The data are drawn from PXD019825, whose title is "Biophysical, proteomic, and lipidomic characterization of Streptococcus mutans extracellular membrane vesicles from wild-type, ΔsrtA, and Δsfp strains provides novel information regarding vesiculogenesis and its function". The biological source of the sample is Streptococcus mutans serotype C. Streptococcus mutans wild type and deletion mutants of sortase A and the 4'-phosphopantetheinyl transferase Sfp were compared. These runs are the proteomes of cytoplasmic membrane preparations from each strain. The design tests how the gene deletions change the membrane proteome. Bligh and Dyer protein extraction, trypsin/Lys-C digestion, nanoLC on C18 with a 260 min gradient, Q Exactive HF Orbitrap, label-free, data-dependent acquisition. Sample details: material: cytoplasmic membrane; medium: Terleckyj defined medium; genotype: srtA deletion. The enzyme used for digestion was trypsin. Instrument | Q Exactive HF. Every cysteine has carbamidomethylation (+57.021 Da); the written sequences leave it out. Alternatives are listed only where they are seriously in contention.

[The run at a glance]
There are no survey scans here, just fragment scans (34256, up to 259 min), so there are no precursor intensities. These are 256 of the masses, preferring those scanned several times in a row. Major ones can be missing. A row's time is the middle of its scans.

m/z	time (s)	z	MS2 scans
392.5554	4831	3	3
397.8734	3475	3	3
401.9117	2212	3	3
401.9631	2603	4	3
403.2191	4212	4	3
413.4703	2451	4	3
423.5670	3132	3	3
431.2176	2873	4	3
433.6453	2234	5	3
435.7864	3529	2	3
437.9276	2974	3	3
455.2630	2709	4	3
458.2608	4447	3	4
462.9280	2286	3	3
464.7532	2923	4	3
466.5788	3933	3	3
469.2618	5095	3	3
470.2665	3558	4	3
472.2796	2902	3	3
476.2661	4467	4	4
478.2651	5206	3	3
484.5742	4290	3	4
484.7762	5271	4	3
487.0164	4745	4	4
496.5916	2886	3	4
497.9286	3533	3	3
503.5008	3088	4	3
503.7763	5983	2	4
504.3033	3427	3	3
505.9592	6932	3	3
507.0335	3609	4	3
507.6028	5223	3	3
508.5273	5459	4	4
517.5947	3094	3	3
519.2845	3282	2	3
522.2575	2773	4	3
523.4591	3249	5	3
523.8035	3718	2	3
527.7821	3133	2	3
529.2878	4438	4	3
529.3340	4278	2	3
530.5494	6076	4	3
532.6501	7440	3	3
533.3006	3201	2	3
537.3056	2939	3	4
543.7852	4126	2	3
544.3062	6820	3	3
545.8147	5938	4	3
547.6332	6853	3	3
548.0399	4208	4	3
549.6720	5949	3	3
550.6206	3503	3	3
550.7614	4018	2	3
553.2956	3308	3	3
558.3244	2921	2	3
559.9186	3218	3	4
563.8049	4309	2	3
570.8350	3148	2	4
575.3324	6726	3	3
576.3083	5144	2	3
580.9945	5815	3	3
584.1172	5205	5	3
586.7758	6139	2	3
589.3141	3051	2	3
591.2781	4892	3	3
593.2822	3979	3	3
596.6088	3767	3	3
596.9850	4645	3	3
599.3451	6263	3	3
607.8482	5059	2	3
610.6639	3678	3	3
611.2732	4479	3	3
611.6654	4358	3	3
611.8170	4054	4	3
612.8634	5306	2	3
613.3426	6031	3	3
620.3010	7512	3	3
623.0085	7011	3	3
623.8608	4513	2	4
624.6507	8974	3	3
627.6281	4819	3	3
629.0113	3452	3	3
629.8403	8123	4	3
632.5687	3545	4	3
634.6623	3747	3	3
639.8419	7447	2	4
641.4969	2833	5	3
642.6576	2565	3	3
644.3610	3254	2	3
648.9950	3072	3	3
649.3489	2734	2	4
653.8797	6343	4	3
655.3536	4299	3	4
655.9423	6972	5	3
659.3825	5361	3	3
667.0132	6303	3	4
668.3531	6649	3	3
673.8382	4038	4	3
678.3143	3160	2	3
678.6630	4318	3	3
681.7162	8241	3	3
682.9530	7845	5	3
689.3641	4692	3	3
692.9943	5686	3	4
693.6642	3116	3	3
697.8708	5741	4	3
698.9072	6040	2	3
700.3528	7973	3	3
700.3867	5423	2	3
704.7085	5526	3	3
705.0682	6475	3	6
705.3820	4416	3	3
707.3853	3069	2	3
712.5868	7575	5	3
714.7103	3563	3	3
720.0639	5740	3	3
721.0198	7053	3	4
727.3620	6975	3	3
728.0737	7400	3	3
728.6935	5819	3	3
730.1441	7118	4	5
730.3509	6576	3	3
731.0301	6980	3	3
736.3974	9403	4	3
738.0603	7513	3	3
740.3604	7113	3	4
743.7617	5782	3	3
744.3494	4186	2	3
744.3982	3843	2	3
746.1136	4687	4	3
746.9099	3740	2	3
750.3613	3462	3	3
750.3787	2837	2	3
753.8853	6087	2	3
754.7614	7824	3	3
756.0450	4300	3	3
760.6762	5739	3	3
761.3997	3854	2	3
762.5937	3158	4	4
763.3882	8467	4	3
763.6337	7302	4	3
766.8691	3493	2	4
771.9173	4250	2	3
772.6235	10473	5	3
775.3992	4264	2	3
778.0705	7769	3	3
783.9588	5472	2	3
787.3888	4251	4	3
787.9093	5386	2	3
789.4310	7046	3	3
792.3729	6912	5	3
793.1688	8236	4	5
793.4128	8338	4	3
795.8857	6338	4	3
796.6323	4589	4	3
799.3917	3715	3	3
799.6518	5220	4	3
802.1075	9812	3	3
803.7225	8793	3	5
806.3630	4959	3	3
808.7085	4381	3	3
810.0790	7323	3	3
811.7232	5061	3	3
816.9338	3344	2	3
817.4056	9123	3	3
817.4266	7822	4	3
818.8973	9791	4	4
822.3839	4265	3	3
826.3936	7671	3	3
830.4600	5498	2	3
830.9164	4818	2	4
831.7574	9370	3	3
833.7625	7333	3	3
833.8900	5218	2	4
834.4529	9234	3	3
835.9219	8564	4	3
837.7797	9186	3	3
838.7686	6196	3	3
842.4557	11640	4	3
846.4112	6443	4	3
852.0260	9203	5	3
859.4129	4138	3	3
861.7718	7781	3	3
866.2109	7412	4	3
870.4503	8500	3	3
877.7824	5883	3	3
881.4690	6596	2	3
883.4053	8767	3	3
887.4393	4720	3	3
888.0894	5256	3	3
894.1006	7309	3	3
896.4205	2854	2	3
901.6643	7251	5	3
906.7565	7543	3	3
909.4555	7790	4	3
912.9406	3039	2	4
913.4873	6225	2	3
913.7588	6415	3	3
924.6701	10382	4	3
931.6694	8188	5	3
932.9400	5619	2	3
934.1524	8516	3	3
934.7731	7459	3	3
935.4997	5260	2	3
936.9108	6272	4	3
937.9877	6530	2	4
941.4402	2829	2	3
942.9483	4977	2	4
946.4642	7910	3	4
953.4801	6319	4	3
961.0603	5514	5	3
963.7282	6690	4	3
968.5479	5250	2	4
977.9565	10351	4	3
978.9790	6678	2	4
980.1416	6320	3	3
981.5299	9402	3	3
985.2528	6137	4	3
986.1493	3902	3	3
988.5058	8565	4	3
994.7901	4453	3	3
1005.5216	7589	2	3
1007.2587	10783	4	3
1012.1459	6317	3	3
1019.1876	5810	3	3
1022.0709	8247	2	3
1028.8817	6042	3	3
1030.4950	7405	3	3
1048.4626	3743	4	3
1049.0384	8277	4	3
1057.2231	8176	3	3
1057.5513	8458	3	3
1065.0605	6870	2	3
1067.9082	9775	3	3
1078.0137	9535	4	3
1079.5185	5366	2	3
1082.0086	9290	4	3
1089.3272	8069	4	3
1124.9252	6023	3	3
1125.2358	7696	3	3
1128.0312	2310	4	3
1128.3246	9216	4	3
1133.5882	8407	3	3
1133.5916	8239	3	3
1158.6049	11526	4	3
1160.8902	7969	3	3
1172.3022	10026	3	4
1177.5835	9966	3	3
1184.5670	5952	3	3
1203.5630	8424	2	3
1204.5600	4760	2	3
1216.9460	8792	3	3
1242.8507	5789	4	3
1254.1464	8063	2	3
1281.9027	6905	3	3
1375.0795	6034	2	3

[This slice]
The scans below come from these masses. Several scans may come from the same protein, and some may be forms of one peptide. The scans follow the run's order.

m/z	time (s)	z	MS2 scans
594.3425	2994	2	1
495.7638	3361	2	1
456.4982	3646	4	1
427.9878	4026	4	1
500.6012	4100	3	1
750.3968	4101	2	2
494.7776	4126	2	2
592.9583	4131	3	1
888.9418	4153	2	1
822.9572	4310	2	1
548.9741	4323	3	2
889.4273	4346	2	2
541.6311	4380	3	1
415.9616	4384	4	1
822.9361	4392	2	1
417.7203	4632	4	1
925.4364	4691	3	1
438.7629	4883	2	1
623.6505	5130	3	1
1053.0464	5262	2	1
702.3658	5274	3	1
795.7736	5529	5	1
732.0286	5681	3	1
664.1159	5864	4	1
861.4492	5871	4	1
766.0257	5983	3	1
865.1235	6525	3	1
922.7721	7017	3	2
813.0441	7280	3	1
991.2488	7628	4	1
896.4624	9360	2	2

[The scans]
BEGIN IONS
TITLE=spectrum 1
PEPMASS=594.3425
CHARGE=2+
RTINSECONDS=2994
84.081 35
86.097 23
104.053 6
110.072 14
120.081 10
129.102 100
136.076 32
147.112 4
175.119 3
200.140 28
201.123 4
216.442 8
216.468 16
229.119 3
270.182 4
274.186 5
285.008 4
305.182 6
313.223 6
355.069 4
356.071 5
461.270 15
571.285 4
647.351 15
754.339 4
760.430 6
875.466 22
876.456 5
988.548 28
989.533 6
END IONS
Matched peaks: imm(K-NH3) (84.081) | imm(L/I) (86.097) | y1-H2O (129.102) | y1 (147.112) | b2 (200.140) | y3 (305.182) | b3 (313.223) | y5 (461.270) | y6 (647.351) | y7 (760.430) | y8 (875.466) | y9 (988.548)
Sequence: AKIDIWGVGTK (confidence 99%)
Protein: Nicotinate phosphoribosyltransferase (IGS65_005590, A0AAX1K0Z5)

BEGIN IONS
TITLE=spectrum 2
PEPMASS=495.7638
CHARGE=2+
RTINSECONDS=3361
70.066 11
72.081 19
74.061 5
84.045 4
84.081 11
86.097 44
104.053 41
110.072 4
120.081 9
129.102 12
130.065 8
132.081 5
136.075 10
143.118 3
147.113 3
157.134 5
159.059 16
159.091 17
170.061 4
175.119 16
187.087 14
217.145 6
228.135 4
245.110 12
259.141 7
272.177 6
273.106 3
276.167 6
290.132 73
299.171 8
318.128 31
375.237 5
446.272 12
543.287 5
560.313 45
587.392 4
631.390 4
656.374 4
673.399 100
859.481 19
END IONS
Matched peaks: imm(V) (72.081) | imm(T) (74.061) | imm(L/I) (86.097) | imm(M) (104.053) | imm(W) (159.091) | y1 (175.119) | int(LN) (228.135) | y2-NH3 (259.141) | y2 (276.167) | a2 (290.132) | int(LNA) (299.171) | b2 (318.128) | y3 (375.237) | y4 (446.272) | y5-NH3 (543.287) | y5 (560.313) | y6-NH3 (656.374) | y6 (673.399) | y7 (859.481)
Sequence: MWLNAVTR (confidence 99%)
Protein: LD-carboxypeptidase (IGS65_006985, A0AAX1K178)

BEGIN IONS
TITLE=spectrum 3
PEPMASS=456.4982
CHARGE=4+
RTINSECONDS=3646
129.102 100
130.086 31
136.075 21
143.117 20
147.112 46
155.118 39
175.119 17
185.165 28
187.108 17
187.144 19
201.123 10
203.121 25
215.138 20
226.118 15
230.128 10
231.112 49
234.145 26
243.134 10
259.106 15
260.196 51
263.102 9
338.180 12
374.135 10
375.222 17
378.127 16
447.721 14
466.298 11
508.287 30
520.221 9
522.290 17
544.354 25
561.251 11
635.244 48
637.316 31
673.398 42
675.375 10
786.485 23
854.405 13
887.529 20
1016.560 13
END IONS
Matched peaks: y1-H2O (129.102) | y1-NH3 (130.086) | imm(Y) (136.075) | y1 (147.112) | a2 (203.121) | b2 (231.112) | y4 (544.354) | y5 (673.398) | y11 2+ (675.375) | y6 (786.485) | y7 (887.529) | y8 (1016.560)
Sequence: VMDKYGIETLEQLRK (confidence 99%)
Protein: Dihydroorotate dehydrogenase (pyrD, A0AAX1K3T9)

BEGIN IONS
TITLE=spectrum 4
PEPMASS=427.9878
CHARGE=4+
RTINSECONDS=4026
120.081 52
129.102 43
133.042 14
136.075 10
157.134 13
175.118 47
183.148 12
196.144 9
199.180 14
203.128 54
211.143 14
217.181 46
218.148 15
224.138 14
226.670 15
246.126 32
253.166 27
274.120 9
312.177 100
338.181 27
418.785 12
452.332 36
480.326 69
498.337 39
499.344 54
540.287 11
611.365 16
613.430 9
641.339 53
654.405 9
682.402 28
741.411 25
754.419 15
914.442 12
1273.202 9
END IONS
Matched peaks: imm(C(cam)) (133.042) | y1 (175.118) | b2-NH3 (253.166) | y2 (312.177) | a4 (452.332) | b4 (480.326) | y4 (540.287) | b5 (611.365) | y5 (641.339) | a6 (654.405) | b6 (682.402) | y6 (754.419) | y7 (914.442)
Sequence: IRPIMALCLTIDHR (confidence 99%)
Protein: Dihydrolipoamide acetyltransferase component of pyruvate dehydrogenase complex (IGS65_008300, A0AAX1K1P2)

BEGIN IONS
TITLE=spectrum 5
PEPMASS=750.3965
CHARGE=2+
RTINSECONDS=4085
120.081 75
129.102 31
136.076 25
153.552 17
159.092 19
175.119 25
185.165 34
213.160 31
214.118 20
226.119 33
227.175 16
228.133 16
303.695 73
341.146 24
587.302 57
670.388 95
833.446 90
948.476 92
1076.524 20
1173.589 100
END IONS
Matched peaks: imm(Y) (136.076) | y1 (175.119) | a2 (185.165) | b2 (213.160) | int(PQ) (226.119) | int(LN) (228.133) | int(PQD) (341.146) | y10 2+ (587.302) | y6 (670.388) | y7 (833.446) | y8 (948.476) | y10 (1173.589)
Sequence: VLNPQDYPVDLAR (confidence 99%)
Protein: Nicotinate phosphoribosyltransferase (IGS65_005590, A0AAX1K0Z5)

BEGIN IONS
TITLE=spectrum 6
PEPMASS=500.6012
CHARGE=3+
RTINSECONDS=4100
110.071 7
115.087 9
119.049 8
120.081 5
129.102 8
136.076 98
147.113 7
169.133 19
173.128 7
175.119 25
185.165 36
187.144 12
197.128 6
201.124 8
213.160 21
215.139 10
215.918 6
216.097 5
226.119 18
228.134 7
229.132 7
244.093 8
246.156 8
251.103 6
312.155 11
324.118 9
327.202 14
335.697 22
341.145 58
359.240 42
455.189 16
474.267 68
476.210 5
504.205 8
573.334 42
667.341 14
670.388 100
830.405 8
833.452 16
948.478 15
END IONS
The same neutral mass as scan 5, in a different charge state and at about the same time. Recurring here: that scan's b2, y1, y6, y7 and y8.
Matched peaks: imm(Y) (136.076) | int(PV-CO) (169.133) | y1 (175.119) | a2 (185.165) | int(PV) (197.128) | b2 (213.160) | int(QD-CO) (216.097) | int(PQ) (226.119) | int(LN) (228.134) | y2-NH3 (229.132) | int(QD) (244.093) | y2 (246.156) | int(PVD) (312.155) | b3 (327.202) | y6 2+ (335.697) | int(PQD) (341.145) | y3 (359.240) | int(NPQD) (455.189) | y4 (474.267) | int(PQDY) (504.205) | y5 (573.334) | b6 (667.341) | y6 (670.388) | b7 (830.405) | y7 (833.452) | y8 (948.478)
Sequence: VLNPQDYPVDLAR (confidence 99%)
Protein: Nicotinate phosphoribosyltransferase (IGS65_005590, A0AAX1K0Z5)

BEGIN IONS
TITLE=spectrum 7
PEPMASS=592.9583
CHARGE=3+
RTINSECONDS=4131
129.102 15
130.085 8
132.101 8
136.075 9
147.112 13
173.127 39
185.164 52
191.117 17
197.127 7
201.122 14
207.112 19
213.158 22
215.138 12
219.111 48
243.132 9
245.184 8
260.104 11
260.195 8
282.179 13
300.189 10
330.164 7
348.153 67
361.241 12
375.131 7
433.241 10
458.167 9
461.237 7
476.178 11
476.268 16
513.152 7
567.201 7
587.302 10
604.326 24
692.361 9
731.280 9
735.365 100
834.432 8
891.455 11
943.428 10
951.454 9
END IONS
Matched peaks: y1-H2O (129.102) | y1-NH3 (130.085) | y1 (147.112) | int(SI-CO) (173.127) | a2 (185.164) | int(TI-H2O) (197.127) | int(SI) (201.122) | b2 (213.158) | int(TI) (215.138) | int(IE) (243.132) | int(MQ) (260.104) | y2 (260.195) | b3-H2O (282.179) | b3 (300.189) | int(SIE) (330.164) | y3 (361.241) | int(MQD) (375.131) | int(MQDT) (476.178) | y4 (476.268) | y5-NH3 (587.302) | y5 (604.326) | y6 (735.365) | y7 (834.432) | y8 (891.455) | b9 (943.428)
Sequence: IVSIEDDNGVMQDTIK (confidence 99%)
Protein: Nicotinate phosphoribosyltransferase (IGS65_005590, A0AAX1K0Z5)

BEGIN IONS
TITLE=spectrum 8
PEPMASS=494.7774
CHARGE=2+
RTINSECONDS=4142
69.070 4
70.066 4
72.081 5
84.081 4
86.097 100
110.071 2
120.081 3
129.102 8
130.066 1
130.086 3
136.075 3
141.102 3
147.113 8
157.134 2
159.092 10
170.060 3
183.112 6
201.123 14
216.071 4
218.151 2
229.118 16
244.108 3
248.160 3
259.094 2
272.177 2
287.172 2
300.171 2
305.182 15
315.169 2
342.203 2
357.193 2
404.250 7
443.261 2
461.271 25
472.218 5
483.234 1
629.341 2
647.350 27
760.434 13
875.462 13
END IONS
Relative to scan 1, this peptide measures about 199.13 Da lighter. Shared peaks include scan 1's y1, y3, y5, y6, y7 and y8.
Matched peaks: imm(V) (72.081) | imm(K-NH3) (84.081) | imm(L/I) (86.097) | y1-H2O (129.102) | y1-NH3 (130.086) | y1 (147.113) | imm(W) (159.092) | a2 (201.123) | b2 (229.118) | int(WG) (244.108) | y2 (248.160) | int(IW-CO) (272.177) | y3-H2O (287.172) | int(IW) (300.171) | y3 (305.182) | b3 (342.203) | int(IWG) (357.193) | y4 (404.250) | y5-H2O (443.261) | y5 (461.271) | int(DIWG) (472.218) | y6-H2O (629.341) | y6 (647.350) | y7 (760.434) | y8 (875.462)
Sequence: IDIWGVGTK (confidence 99%)
Protein: Nicotinate phosphoribosyltransferase (IGS65_005590, A0AAX1K0Z5)

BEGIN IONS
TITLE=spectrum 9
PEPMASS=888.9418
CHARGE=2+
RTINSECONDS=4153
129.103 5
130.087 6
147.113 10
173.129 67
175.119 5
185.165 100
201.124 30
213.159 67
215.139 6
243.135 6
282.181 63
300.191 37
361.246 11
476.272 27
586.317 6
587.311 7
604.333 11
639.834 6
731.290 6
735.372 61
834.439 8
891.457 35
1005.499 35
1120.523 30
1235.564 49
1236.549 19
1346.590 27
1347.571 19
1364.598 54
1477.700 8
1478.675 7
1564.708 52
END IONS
Same neutral mass as scan 7, at another charge and at about the same time. Shared peaks include that scan's b3, y1, y3, y4, y5, y6, y7 and y8.
Matched peaks: y1-H2O (129.103) | y1-NH3 (130.087) | y1 (147.113) | int(SI-CO) (173.129) | a2 (185.165) | int(SI) (201.124) | b2 (213.159) | int(TI) (215.139) | int(IE) (243.135) | b3-H2O (282.181) | b3 (300.191) | y3 (361.246) | y4 (476.272) | y5-H2O (586.317) | y5-NH3 (587.311) | y5 (604.333) | y6 (735.372) | y7 (834.439) | y8 (891.457) | y9 (1005.499) | y10 (1120.523) | y11 (1235.564) | y12-H2O (1346.590) | y12-NH3 (1347.571) | y12 (1364.598) | y13 (1477.700) | y14 (1564.708)
Sequence: IVSIEDDNGVMQDTIK (confidence 99%)
Protein: Nicotinate phosphoribosyltransferase (IGS65_005590, A0AAX1K0Z5)

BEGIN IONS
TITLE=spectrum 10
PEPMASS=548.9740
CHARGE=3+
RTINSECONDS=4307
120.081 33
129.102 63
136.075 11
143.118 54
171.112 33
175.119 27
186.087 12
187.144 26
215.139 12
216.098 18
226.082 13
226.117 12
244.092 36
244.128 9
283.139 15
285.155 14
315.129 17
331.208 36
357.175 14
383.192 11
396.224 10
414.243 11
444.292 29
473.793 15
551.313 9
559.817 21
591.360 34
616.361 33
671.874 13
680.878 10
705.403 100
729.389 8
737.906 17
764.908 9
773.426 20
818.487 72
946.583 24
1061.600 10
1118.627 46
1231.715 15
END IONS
Matched peaks: imm(F) (120.081) | a2 (143.118) | b2 (171.112) | y1 (175.119) | int(AN) (186.087) | int(NE-CO) (216.098) | int(NE-H2O) (226.082) | int(NE) (244.092) | int(DK) (244.128) | b3 (285.155) | int(ANE) (315.129) | y3 (331.208) | int(NEL) (357.175) | y4 (444.292) | y8 2+ (473.793) | y10 2+ (559.817) | y5 (591.360) | y11 2+ (616.361) | y12-H2O 2+ (671.874) | y12 2+ (680.878) | y6 (705.403) | y13-NH3 2+ (729.389) | y13 2+ (737.906) | y14-NH3 2+ (764.908) | y14 2+ (773.426) | y7 (818.487) | y8 (946.583) | y9 (1061.600) | y10 (1118.627) | y11 (1231.715)
Sequence: VANELGDKINFLGVR (confidence 99%)
Protein: Nicotinate phosphoribosyltransferase (IGS65_005590, A0AAX1K0Z5)

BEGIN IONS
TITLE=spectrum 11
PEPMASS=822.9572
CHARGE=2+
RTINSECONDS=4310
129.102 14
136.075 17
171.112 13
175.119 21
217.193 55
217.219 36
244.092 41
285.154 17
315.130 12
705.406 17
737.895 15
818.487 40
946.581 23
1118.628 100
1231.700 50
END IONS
Same neutral mass as scan 10, at another charge and at about the same time. Shared peaks include scan 10's b2, b3, y1, y6, y7, y8, y10 and y13 2+.
Matched peaks: b2 (171.112) | y1 (175.119) | int(NE) (244.092) | b3 (285.154) | int(ANE) (315.130) | y6 (705.406) | y13 2+ (737.895) | y7 (818.487) | y8 (946.581) | y10 (1118.628)
Sequence: VANELGDKINFLGVR (confidence 99%)
Protein: Nicotinate phosphoribosyltransferase (IGS65_005590, A0AAX1K0Z5)

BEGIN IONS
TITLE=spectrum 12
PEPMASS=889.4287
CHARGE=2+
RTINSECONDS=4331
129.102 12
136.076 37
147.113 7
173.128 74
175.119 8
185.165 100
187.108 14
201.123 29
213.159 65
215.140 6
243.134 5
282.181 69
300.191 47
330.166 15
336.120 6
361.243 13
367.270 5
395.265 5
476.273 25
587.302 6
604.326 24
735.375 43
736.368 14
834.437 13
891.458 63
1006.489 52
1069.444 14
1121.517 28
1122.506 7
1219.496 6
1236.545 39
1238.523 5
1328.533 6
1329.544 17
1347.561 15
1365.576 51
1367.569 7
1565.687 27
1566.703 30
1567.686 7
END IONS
Compared with scan 9, this peptide measures about 0.97 Da heavier. The peaks in common include scan 9's b3, y1, y3, y4, y5, y6, y7 and y8. Shifted by that mass: that scan's y9 to 1006.489, y10 to 1121.517, y11 to 1236.545, y12 to 1365.576, y14 to 1565.687.
Matched peaks: y1-H2O (129.102) | y1 (147.113) | int(SI-CO) (173.128) | a2 (185.165) | int(VS) (187.108) | int(SI) (201.123) | b2 (213.159) | int(TI) (215.140) | int(IE) (243.134) | b3-H2O (282.181) | b3 (300.191) | int(SIE) (330.166) | y3 (361.243) | b4-H2O (395.265) | y4 (476.273) | y5-NH3 (587.302) | y5 (604.326) | y6 (735.375) | y7 (834.437) | y8 (891.458) | y9 (1006.489) | y10 (1121.517) | y11-NH3 (1219.496) | y11 (1236.545) | y12-H2O (1347.561) | y12 (1365.576) | y14 (1565.687) | y14 13C (1566.703)
Sequence: IVSIEDDN(deam)GVMQDTIK (confidence 99%)
Protein: Nicotinate phosphoribosyltransferase (IGS65_005590, A0AAX1K0Z5)

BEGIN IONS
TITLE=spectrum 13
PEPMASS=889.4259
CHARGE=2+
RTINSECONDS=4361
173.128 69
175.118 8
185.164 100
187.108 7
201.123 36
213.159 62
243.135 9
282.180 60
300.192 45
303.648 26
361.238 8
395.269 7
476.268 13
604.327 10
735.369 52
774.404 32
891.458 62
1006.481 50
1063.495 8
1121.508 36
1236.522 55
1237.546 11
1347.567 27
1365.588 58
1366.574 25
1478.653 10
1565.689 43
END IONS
The same precursor as scan 12. Recurring here: scan 12's y5, y6, y8, y9, y10, y11, y12 and y14.
Matched peaks: int(SI-CO) (173.128) | a2 (185.164) | int(VS) (187.108) | int(SI) (201.123) | b2 (213.159) | int(IE) (243.135) | b3-H2O (282.180) | b3 (300.192) | y3 (361.238) | b4-H2O (395.269) | y4 (476.268) | y5 (604.327) | y6 (735.369) | y8 (891.458) | y9 (1006.481) | y10 (1121.508) | y11 (1236.522) | y12-H2O (1347.567) | y12 (1365.588) | y13 (1478.653) | y14 (1565.689)
Sequence: IVSIEDDN(deam)GVMQDTIK (confidence 99%)
Protein: Nicotinate phosphoribosyltransferase (IGS65_005590, A0AAX1K0Z5)

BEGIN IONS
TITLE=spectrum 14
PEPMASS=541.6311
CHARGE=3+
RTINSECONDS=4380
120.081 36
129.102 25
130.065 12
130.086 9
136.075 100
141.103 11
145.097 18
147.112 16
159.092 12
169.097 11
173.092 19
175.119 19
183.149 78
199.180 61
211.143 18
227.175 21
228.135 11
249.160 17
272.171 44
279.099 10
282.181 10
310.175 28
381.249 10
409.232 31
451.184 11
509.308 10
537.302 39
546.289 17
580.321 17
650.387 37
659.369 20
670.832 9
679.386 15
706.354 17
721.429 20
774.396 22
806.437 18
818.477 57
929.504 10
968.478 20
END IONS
Matched peaks: y1-H2O (129.102) | y1-NH3 (130.086) | imm(Y) (136.075) | int(PA-CO) (141.103) | int(TA-CO) (145.097) | y1 (147.112) | int(PA) (169.097) | int(TA) (173.092) | a2 (199.180) | b2 (227.175) | int(GAV) (228.135) | int(YD) (279.099) | int(PAL) (282.181) | y2 (310.175) | b4-H2O (381.249) | int(TAYD) (451.184) | int(PALGAV) (509.308) | y5 (537.302) | y6 (650.387) | y7 (721.429) | y8 (818.477) | y9-NH3 (929.504)
Sequence: LITAYDQPALGAVYK (confidence 99%)
Protein: Nicotinate phosphoribosyltransferase (IGS65_005590, A0AAX1K0Z5)

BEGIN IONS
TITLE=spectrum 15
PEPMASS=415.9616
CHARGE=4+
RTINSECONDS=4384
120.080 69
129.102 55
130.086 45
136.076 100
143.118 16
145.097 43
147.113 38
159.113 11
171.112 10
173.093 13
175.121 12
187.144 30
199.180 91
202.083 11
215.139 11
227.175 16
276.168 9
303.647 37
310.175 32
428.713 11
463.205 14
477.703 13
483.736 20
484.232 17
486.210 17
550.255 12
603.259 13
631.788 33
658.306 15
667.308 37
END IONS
Matched peaks: y1-H2O (129.102) | y1-NH3 (130.086) | imm(Y) (136.076) | int(LG-CO) (143.118) | int(TA-CO) (145.097) | y1 (147.113) | int(LG) (171.112) | int(TA) (173.093) | int(IT-CO) (187.144) | a2 (199.180) | int(IT) (215.139) | b2 (227.175) | y2 (310.175) | y10 2+ (550.255) | y11 2+ (631.788) | y12-H2O 2+ (658.306) | y12 2+ (667.308)
Sequence: LITAYDQPALGAVYK with a calcium ion in place of two protons (+37.947 Da); the site is not settled (confidence 40%)
Protein: Nicotinate phosphoribosyltransferase (IGS65_005590, A0AAX1K0Z5), if the peptide is right

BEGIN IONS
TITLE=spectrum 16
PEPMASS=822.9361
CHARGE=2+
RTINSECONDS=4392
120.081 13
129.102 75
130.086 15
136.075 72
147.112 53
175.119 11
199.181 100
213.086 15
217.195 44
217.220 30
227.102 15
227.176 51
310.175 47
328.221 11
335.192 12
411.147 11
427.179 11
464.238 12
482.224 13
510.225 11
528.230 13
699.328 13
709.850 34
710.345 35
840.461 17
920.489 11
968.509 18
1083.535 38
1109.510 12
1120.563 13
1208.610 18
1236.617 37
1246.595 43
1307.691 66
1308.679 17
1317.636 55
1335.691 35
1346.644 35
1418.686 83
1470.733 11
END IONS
Against scan 14, this peptide measures about 21.99 Da heavier. Shared peaks include scan 14's b2, y1 and y2.
Matched peaks: y1-H2O (129.102) | y1-NH3 (130.086) | imm(Y) (136.075) | y1 (147.112) | a2 (199.181) | b2 (227.176) | y2 (310.175) | b3 (328.221) | b6 (699.328) | y13 2+ (709.850) | y13 2+ 13C (710.345) | y10 (1083.535) | b12 (1236.617) | y11 (1246.595) | a13 (1307.691) | y12 (1317.636) | b13 (1335.691) | y13 (1418.686)
Sequence: LITAYDQPALGAVYK with a sodium ion in place of a proton (+21.982 Da); the site is not settled (confidence 90%)
Protein: Nicotinate phosphoribosyltransferase (IGS65_005590, A0AAX1K0Z5)

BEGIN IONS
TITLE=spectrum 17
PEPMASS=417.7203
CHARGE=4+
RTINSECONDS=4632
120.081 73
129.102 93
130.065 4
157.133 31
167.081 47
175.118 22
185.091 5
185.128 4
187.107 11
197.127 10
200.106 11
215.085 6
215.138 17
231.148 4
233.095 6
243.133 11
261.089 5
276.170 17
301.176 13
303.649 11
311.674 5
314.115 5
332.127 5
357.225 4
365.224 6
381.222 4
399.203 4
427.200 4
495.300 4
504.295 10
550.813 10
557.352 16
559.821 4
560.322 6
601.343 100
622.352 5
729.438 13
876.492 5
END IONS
Matched peaks: none made
Sequence: no confident match

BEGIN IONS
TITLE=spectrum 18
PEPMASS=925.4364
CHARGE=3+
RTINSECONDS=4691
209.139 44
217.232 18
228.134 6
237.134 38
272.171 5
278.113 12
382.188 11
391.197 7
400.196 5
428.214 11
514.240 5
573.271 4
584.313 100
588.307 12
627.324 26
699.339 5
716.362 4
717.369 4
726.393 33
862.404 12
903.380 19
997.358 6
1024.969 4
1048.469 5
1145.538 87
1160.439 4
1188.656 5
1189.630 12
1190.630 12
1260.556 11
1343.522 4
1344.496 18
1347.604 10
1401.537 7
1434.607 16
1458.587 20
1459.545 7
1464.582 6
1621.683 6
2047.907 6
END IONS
Matched peaks: a2 (209.139) | int(NL) (228.134) | b2 (237.134) | y2 (272.171) | int(YN) (278.113) | b3-H2O (382.188) | int(YNL) (391.197) | b3 (400.196) | int(PSDK) (428.214) | b4 (514.240) | y9 2+ (573.271) | y5 (584.313) | b5 (627.324) | y6 (699.339) | b6 (726.393) | y7 (862.404) | y8 (1048.469) | y9 (1145.538) | y10 (1260.556) | y11 (1347.604) | y12 (1434.607) | y17 (2047.907)
Sequence: HVYNLVPSDKWSSDPWYDPSQPR picked at isotope +1 (confidence 99%)
Protein: LD-carboxypeptidase (IGS65_006985, A0AAX1K178)

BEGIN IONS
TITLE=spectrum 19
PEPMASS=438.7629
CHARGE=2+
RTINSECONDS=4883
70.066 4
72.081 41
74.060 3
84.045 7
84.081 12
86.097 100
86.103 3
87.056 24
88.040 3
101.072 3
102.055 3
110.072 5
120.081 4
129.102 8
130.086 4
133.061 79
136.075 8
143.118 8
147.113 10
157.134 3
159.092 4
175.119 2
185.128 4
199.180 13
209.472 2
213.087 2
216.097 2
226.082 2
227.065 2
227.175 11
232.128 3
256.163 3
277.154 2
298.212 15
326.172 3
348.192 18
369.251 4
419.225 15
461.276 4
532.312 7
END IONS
Matched peaks: imm(V) (72.081) | imm(L/I) (86.097) | imm(N) (87.056) | y1 (133.061) | imm(Y) (136.075) | int(LA-CO) (157.134) | int(LA) (185.128) | a2 (199.180) | b2 (227.175) | y2 (232.128) | int(LY) (277.154) | b3 (298.212) | int(ALY) (348.192) | int(LALY) (461.276)
Sequence: ILALYAVN (confidence 90%)
Protein: Putative NrdI-like protein (nrdI, A0AAX1K2Y3)

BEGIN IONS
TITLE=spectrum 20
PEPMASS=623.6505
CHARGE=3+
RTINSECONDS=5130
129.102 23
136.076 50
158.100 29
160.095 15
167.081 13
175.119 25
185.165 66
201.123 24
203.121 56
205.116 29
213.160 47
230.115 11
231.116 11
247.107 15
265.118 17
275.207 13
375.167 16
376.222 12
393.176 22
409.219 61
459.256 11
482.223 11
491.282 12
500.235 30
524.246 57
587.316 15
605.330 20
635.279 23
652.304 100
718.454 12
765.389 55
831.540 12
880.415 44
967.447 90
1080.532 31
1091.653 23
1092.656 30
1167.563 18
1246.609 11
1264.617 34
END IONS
Matched peaks: imm(Y) (136.076) | y1 (175.119) | a2 (185.165) | int(SL) (201.123) | y3 2+ (205.116) | b2 (213.160) | int(TQ) (230.115) | int(YT-H2O) (247.107) | int(YT) (265.118) | int(YTQ-H2O) (375.167) | b3 (376.222) | int(YTQ) (393.176) | y3 (409.219) | b4-H2O (459.256) | int(PSLSD) (500.235) | y4 (524.246) | b5-H2O (587.316) | b5 (605.330) | y5-NH3 (635.279) | y5 (652.304) | y6 (765.389) | y7 (880.415) | y8 (967.447) | y9 (1080.532) | y10 (1167.563) | y11-H2O (1246.609) | y11 (1264.617)
Sequence: LVYTQPSLSDIQDYAR (confidence 99%)
Protein: Nicotinate phosphoribosyltransferase (IGS65_005590, A0AAX1K0Z5)

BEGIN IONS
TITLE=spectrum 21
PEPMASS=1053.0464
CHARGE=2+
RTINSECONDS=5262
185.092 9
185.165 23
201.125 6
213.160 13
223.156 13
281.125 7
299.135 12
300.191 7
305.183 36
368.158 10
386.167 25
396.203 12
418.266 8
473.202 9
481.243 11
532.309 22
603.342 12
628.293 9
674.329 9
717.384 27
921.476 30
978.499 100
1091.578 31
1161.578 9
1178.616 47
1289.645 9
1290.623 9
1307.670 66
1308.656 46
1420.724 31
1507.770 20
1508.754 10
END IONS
Matched peaks: int(SP) (185.092) | a2 (185.165) | y2-NH3 (201.125) | b2 (213.160) | int(PSN-H2O) (281.125) | int(PSN) (299.135) | b3 (300.191) | y3 (305.183) | int(SPSN) (386.167) | y4 (418.266) | y10-NH3 2+ (481.243) | y5 (532.309) | y6 (603.342) | int(PSNSIE) (628.293) | y7 (717.384) | y9 (921.476) | y10 (978.499) | y11 (1091.578) | y12-NH3 (1161.578) | y12 (1178.616) | y13-H2O (1289.645) | y13-NH3 (1290.623) | y13 (1307.670) | y14 (1420.724) | y15 (1507.770)
Sequence: VLSPSNSIESLGGFNANLSAK (confidence 99%)
Protein: LD-carboxypeptidase (IGS65_006985, A0AAX1K178)

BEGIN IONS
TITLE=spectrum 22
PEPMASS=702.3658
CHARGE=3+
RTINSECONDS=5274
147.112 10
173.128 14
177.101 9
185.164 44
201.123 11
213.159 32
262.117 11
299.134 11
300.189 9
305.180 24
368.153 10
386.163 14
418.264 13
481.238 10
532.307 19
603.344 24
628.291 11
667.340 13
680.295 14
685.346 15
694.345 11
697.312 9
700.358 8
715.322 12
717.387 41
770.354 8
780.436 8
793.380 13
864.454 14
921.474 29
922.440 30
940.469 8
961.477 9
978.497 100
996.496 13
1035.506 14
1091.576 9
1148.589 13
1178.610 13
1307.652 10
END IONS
The same neutral mass as scan 21, in a different charge state and at about the same time. Shared peaks include that scan's y5, y6, y7, y9, y10, y11, y12 and y13.
Matched peaks: y1 (147.112) | a2 (185.164) | y2-NH3 (201.123) | b2 (213.159) | int(FN) (262.117) | int(PSN) (299.134) | b3 (300.189) | y3 (305.180) | int(SPSN) (386.163) | y4 (418.264) | y10-NH3 2+ (481.238) | y5 (532.307) | y6 (603.344) | int(PSNSIE) (628.291) | b7-H2O (667.340) | b7 (685.346) | y7-NH3 (700.358) | y7 (717.387) | y8 (864.454) | y9 (921.474) | y10-NH3 (961.477) | y10 (978.497) | b10-H2O (996.496) | y11 (1091.576) | y12 (1178.610) | y13 (1307.652)
Sequence: VLSPSNSIESLGGFNANLSAK (confidence 99%)
Protein: LD-carboxypeptidase (IGS65_006985, A0AAX1K178)

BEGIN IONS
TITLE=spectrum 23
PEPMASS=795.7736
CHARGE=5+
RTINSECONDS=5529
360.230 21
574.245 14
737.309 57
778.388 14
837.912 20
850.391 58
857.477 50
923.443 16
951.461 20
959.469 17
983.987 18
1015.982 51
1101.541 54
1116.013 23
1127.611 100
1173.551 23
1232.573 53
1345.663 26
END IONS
Matched peaks: b6 (574.245) | b7 (737.309) | b8 (850.391) | y16-CH4SO 2+ (983.987) | y16 2+ (1015.982) | y9 (1127.611)
Sequence: GKSEGDYITFTDTDVNSLDEIDM(ox)FHPTYTYINKK picked at isotope +1 (confidence 35%); alternatively GKSEGDYITFTDTDVN(deam)SLDEIDM(ox)FHPTYTYINKK (confidence 25%)
The extra dalton could be deamidation or an isotope peak.
Protein: Nicotinate phosphoribosyltransferase (IGS65_005590, A0AAX1K0Z5), if the peptide is right

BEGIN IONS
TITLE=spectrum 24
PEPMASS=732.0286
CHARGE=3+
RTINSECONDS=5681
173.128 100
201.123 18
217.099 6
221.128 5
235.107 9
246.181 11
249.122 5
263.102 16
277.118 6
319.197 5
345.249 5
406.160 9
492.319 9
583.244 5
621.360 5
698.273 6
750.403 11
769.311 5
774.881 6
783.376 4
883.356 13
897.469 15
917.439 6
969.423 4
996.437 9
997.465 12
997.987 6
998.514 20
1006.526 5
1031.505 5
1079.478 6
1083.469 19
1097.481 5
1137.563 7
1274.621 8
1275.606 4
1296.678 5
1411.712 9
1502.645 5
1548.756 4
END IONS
Matched peaks: y3 2+ (173.128) | b2 (201.123) | int(TF-CO) (221.128) | y2 (246.181) | int(TF) (249.122) | int(FE) (277.118) | y3 (345.249) | int(FEE) (406.160) | y4 (492.319) | y5 (621.360) | y6 (750.403) | y13 2+ (774.881) | y7 (897.469) | b10 (969.423) | y18 2+ (997.465) | y8 (998.514) | b11 (1083.469) | y11 (1296.678) | y12 (1411.712) | y13 (1548.756)
Sequence: SISDTAAHDANITFEEFVVK (confidence 99%)
Protein: adenosylhomocysteine nucleosidase (IGS65_000600, A0AAX1K3F0)

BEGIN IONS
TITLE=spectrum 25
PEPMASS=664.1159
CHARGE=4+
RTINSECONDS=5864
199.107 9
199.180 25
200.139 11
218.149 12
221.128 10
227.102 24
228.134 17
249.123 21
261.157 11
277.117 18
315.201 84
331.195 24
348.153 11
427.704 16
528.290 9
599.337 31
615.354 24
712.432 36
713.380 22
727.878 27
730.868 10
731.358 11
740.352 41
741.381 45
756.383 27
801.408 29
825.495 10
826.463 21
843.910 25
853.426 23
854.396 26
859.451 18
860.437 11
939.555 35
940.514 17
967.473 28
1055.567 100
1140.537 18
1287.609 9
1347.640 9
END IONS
Matched peaks: a2 (199.180) | y2-H2O (200.139) | y2 (218.149) | int(LN) (228.134) | int(FE-CO) (249.123) | int(LF) (261.157) | int(FE) (277.117) | y3 (315.201) | int(FEA) (348.153) | y10 2+ (528.290) | b5 (599.337) | b6 (712.432) | y14 2+ (727.878) | y7 (731.358) | y15 2+ (801.408) | b7 (825.495) | y8 (859.451) | b8 (939.555) | y9-H2O (940.514) | y10 (1055.567)
Sequence: IIKEDILNLFEAAQPVKDVSDPAK (confidence 90%)
Protein: Dihydrolipoamide acetyltransferase component of pyruvate dehydrogenase complex (IGS65_008300, A0AAX1K1P2)

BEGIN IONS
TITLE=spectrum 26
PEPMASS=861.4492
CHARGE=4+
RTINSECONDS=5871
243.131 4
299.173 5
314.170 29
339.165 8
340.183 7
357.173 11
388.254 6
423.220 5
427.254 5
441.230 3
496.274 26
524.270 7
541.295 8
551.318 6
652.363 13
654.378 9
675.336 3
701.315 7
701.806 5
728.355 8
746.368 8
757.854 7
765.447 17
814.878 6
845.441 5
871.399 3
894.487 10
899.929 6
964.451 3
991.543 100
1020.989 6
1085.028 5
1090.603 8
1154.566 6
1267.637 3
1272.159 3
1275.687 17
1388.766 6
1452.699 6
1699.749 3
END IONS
Matched peaks: int(IE) (243.131) | int(IGQ) (299.173) | b3 (314.170) | int(ELN-H2O) (339.165) | int(PEL) (340.183) | int(ELN) (357.173) | y4 (388.254) | b4 (427.254) | int(PELT) (441.230) | y9 2+ (496.274) | b5-NH3 (524.270) | b5 (541.295) | y5 (551.318) | y6 (652.363) | b6 (654.378) | int(PELTYA) (675.336) | y7 (765.447) | y8 (894.487) | y9 (991.543) | y10 (1090.603) | y12 (1275.687) | y13 (1388.766)
Sequence: AIELNISCPNVDHGNHGLLIGQVPELTYAAVK (confidence 90%)
Protein: Dihydroorotate dehydrogenase (pyrD, A0AAX1K3T9)

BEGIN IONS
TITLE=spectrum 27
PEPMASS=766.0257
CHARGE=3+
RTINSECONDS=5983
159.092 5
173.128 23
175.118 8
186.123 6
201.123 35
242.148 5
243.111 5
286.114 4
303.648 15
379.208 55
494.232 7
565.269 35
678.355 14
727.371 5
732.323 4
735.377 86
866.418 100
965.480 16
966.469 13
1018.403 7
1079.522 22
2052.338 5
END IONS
Matched peaks: a2 (173.128) | y1 (175.118) | b2 (201.123) | int(IGA) (242.148) | int(NNG) (286.114) | y3 (379.208) | y4 (494.232) | y5 (565.269) | y6 (678.355) | b8 (727.371) | y7 (735.377) | y8 (866.418) | y9 (965.480) | y10 (1079.522)
Sequence: SLIGANNGMCAQNVMGIADFGR (confidence 99%)
Protein: Inositol monophosphatase family protein (IGS65_002575, A0AAX1K3Q8)

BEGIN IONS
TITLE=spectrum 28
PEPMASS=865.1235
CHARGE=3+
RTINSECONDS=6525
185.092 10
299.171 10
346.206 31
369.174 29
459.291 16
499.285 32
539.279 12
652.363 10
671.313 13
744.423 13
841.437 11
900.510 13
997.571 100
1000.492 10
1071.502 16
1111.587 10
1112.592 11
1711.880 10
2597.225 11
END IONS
Matched peaks: int(PS) (185.092) | int(LNA) (299.171) | y3 (346.206) | int(PGVD) (369.174) | y4 (459.291) | y10 2+ (499.285) | int(PGVDAV) (539.279) | y7 (744.423) | y9 (900.510) | y10 (997.571) | b11 (1071.502)
Sequence: VAETPSGMLNAIGLQNPGVDAVIAQK (confidence 90%)
Protein: Dihydroorotate dehydrogenase (pyrD, A0AAX1K3T9)

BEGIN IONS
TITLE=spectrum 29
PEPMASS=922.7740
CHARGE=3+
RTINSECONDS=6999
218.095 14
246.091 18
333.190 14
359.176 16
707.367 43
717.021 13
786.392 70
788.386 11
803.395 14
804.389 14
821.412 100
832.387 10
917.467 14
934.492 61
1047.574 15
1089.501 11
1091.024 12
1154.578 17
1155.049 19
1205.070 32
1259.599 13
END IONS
Matched peaks: y3 (333.190) | y7 (707.367) | y8-H2O (803.395) | y8-NH3 (804.389) | y8 (821.412) | y9-NH3 (917.467) | y9 (934.492) | y10 (1047.574)
Sequence: LGFTVSFSNNYMENDLLNSSSIASR (confidence 60%)
Protein: LD-carboxypeptidase (IGS65_006985, A0AAX1K178), if the peptide is right

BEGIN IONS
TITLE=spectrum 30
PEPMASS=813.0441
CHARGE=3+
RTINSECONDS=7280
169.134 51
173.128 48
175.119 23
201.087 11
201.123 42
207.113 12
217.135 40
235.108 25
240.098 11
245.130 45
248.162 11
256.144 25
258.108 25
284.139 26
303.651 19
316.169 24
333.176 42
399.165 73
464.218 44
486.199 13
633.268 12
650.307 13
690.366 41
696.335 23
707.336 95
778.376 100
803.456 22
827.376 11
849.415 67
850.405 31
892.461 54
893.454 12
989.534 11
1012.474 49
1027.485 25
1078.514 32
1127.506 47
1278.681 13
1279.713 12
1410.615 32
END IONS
Matched peaks: int(IS-CO) (173.128) | int(IS) (201.123) | int(AY-CO) (207.113) | a2 (217.135) | int(AY) (235.108) | b2 (245.130) | int(PW-CO) (256.144) | int(PW) (284.139) | b3 (316.169) | y3 (333.176) | int(PWD) (399.165) | y4 (464.218) | int(SPWD) (486.199) | int(PWDYA) (633.268) | y6 (650.307) | y7 (707.336) | y8 (778.376) | b7 (827.376) | y9 (849.415) | y10 (1012.474) | b9 (1027.485) | y11 (1127.506) | y13 (1410.615)
Sequence: LMAYFSNISPWDYAAGSVMGEK (confidence 99%)
Protein: Inositol monophosphatase family protein (IGS65_002575, A0AAX1K3Q8)

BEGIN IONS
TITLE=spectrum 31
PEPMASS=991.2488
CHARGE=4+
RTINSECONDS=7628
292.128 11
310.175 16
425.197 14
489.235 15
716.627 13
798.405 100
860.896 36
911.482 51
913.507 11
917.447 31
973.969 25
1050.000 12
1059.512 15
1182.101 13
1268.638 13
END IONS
Matched peaks: y2 (310.175) | y3 (425.197) | int(PYLD) (489.235) | y6 (798.405) | b15 2+ (860.896) | y7 (911.482) | b16 2+ (917.447) | b19-NH3 2+ (1059.512) | y10 (1268.638)
Sequence: VSDIHDAFREEHVNAILSTIGGFNAN(deam)EILPYLDYK (confidence 40%); alternatively VSDIHDAFREEHVNAILSTIGGFNANEILPYLDYK picked at isotope +1 (confidence 15%)
The extra dalton could be deamidation or an isotope peak.
Protein: LD-carboxypeptidase (IGS65_006985, A0AAX1K178), if the peptide is right

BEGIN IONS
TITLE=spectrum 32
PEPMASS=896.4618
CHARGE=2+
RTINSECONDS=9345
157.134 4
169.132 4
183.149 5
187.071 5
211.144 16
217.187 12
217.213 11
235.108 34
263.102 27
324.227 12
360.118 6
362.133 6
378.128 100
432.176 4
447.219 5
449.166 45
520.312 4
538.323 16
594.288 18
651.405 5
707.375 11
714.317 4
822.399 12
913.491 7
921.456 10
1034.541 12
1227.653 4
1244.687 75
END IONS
Matched peaks: int(PL-CO) (183.149) | int(DA) (187.071) | int(PL) (211.144) | a2 (235.108) | b2 (263.102) | int(PLL) (324.227) | b3-H2O (360.118) | b3 (378.128) | y4 (447.219) | b4 (449.166) | int(PLLVD) (538.323) | y5 (594.288) | int(PLLVDI) (651.405) | y6 (707.375) | y7 (822.399) | y8 (921.456) | y9 (1034.541) | y11-NH3 (1227.653) | y11 (1244.687)
Sequence: DFDAVPLLVDIFDQGK (confidence 99%)
Protein: Nicotinate phosphoribosyltransferase (IGS65_005590, A0AAX1K0Z5)

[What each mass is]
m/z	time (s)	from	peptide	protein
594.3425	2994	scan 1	AKIDIWGVGTK	Nicotinate phosphoribosyltransferase (A0AAX1K0Z5)
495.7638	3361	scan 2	MWLNAVTR	LD-carboxypeptidase (A0AAX1K178)
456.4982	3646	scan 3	VMDKYGIETLEQLRK	pyrD
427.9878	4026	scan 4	IRPIMALCLTIDHR	Dihydrolipoamide acetyltransferase component of pyruvate dehydrogenase complex (A0AAX1K1P2)
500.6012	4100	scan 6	VLNPQDYPVDLAR	Nicotinate phosphoribosyltransferase (A0AAX1K0Z5)
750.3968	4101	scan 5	VLNPQDYPVDLAR	Nicotinate phosphoribosyltransferase (A0AAX1K0Z5)
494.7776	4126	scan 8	IDIWGVGTK	Nicotinate phosphoribosyltransferase (A0AAX1K0Z5)
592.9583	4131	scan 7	IVSIEDDNGVMQDTIK	Nicotinate phosphoribosyltransferase (A0AAX1K0Z5)
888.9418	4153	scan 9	IVSIEDDNGVMQDTIK	Nicotinate phosphoribosyltransferase (A0AAX1K0Z5)
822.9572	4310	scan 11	VANELGDKINFLGVR	Nicotinate phosphoribosyltransferase (A0AAX1K0Z5)
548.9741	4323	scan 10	VANELGDKINFLGVR	Nicotinate phosphoribosyltransferase (A0AAX1K0Z5)
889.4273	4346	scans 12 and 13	IVSIEDDN(deam)GVMQDTIK	Nicotinate phosphoribosyltransferase (A0AAX1K0Z5)
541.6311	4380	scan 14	LITAYDQPALGAVYK	Nicotinate phosphoribosyltransferase (A0AAX1K0Z5)
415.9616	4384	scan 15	LITAYDQPALGAVYK + a calcium ion in place of two protons (+37.947 Da) (site open) (only a guess)	Nicotinate phosphoribosyltransferase (A0AAX1K0Z5), if the peptide is right
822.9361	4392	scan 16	LITAYDQPALGAVYK with a sodium ion in place of a proton (+21.982 Da); the site is not settled	Nicotinate phosphoribosyltransferase (A0AAX1K0Z5)
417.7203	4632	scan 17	unknown	-
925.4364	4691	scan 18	HVYNLVPSDKWSSDPWYDPSQPR picked at isotope +1	LD-carboxypeptidase (A0AAX1K178)
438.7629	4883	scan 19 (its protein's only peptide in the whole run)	ILALYAVN	nrdI (rests on one peptide)
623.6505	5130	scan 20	LVYTQPSLSDIQDYAR	Nicotinate phosphoribosyltransferase (A0AAX1K0Z5)
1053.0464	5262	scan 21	VLSPSNSIESLGGFNANLSAK	LD-carboxypeptidase (A0AAX1K178)
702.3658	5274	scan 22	VLSPSNSIESLGGFNANLSAK	LD-carboxypeptidase (A0AAX1K178)
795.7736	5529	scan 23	GKSEGDYITFTDTDVNSLDEIDM(ox)FHPTYTYINKK picked at isotope +1 (only a guess)	Nicotinate phosphoribosyltransferase (A0AAX1K0Z5), if the peptide is right
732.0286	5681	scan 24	SISDTAAHDANITFEEFVVK	adenosylhomocysteine nucleosidase (A0AAX1K3F0)
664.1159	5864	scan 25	IIKEDILNLFEAAQPVKDVSDPAK	Dihydrolipoamide acetyltransferase component of pyruvate dehydrogenase complex (A0AAX1K1P2)
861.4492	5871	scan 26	AIELNISCPNVDHGNHGLLIGQVPELTYAAVK	pyrD
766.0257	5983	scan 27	SLIGANNGMCAQNVMGIADFGR	Inositol monophosphatase family protein (A0AAX1K3Q8)
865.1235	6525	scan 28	VAETPSGMLNAIGLQNPGVDAVIAQK	pyrD
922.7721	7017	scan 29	LGFTVSFSNNYMENDLLNSSSIASR (uncertain)	LD-carboxypeptidase (A0AAX1K178), if the peptide is right
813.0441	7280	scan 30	LMAYFSNISPWDYAAGSVMGEK	Inositol monophosphatase family protein (A0AAX1K3Q8)
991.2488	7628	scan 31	VSDIHDAFREEHVNAILSTIGGFNAN(deam)EILPYLDYK (only a guess)	LD-carboxypeptidase (A0AAX1K178), if the peptide is right
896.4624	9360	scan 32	DFDAVPLLVDIFDQGK	Nicotinate phosphoribosyltransferase (A0AAX1K0Z5)

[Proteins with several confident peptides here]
- Scans 1, 5, 6, 7, 8, 9, 10, 11, 12, 13, 14, 16, 20 and 32: 8 peptides of Nicotinate phosphoribosyltransferase (IGS65_005590, A0AAX1K0Z5). These scans cover residues 244-258, 304-345, 406-437 and 450-462 of its 486 residues. Scans 15 and 23 may belong here too.
- Scans 2, 18, 21 and 22: 3 peptides of LD-carboxypeptidase (IGS65_006985, A0AAX1K178). These scans cover residues 12-32 and 148-178 of its 318 residues. Scans 29 and 31 may belong here too.
- Scans 3, 26 and 28: 3 peptides of Dihydroorotate dehydrogenase (pyrD, A0AAX1K3T9). These scans cover residues 61-86, 126-157 and 290-304 of its 309 residues.
- Scans 4 and 25: 2 peptides of Dihydrolipoamide acetyltransferase component of pyruvate dehydrogenase complex (IGS65_008300, A0AAX1K1P2). These scans cover residues 192-215 and 416-429 of its 455 residues.
- Scans 27 and 30: 2 peptides of Inositol monophosphatase family protein (IGS65_002575, A0AAX1K3Q8). These scans cover residues 150-171 and 194-215 of its 252 residues.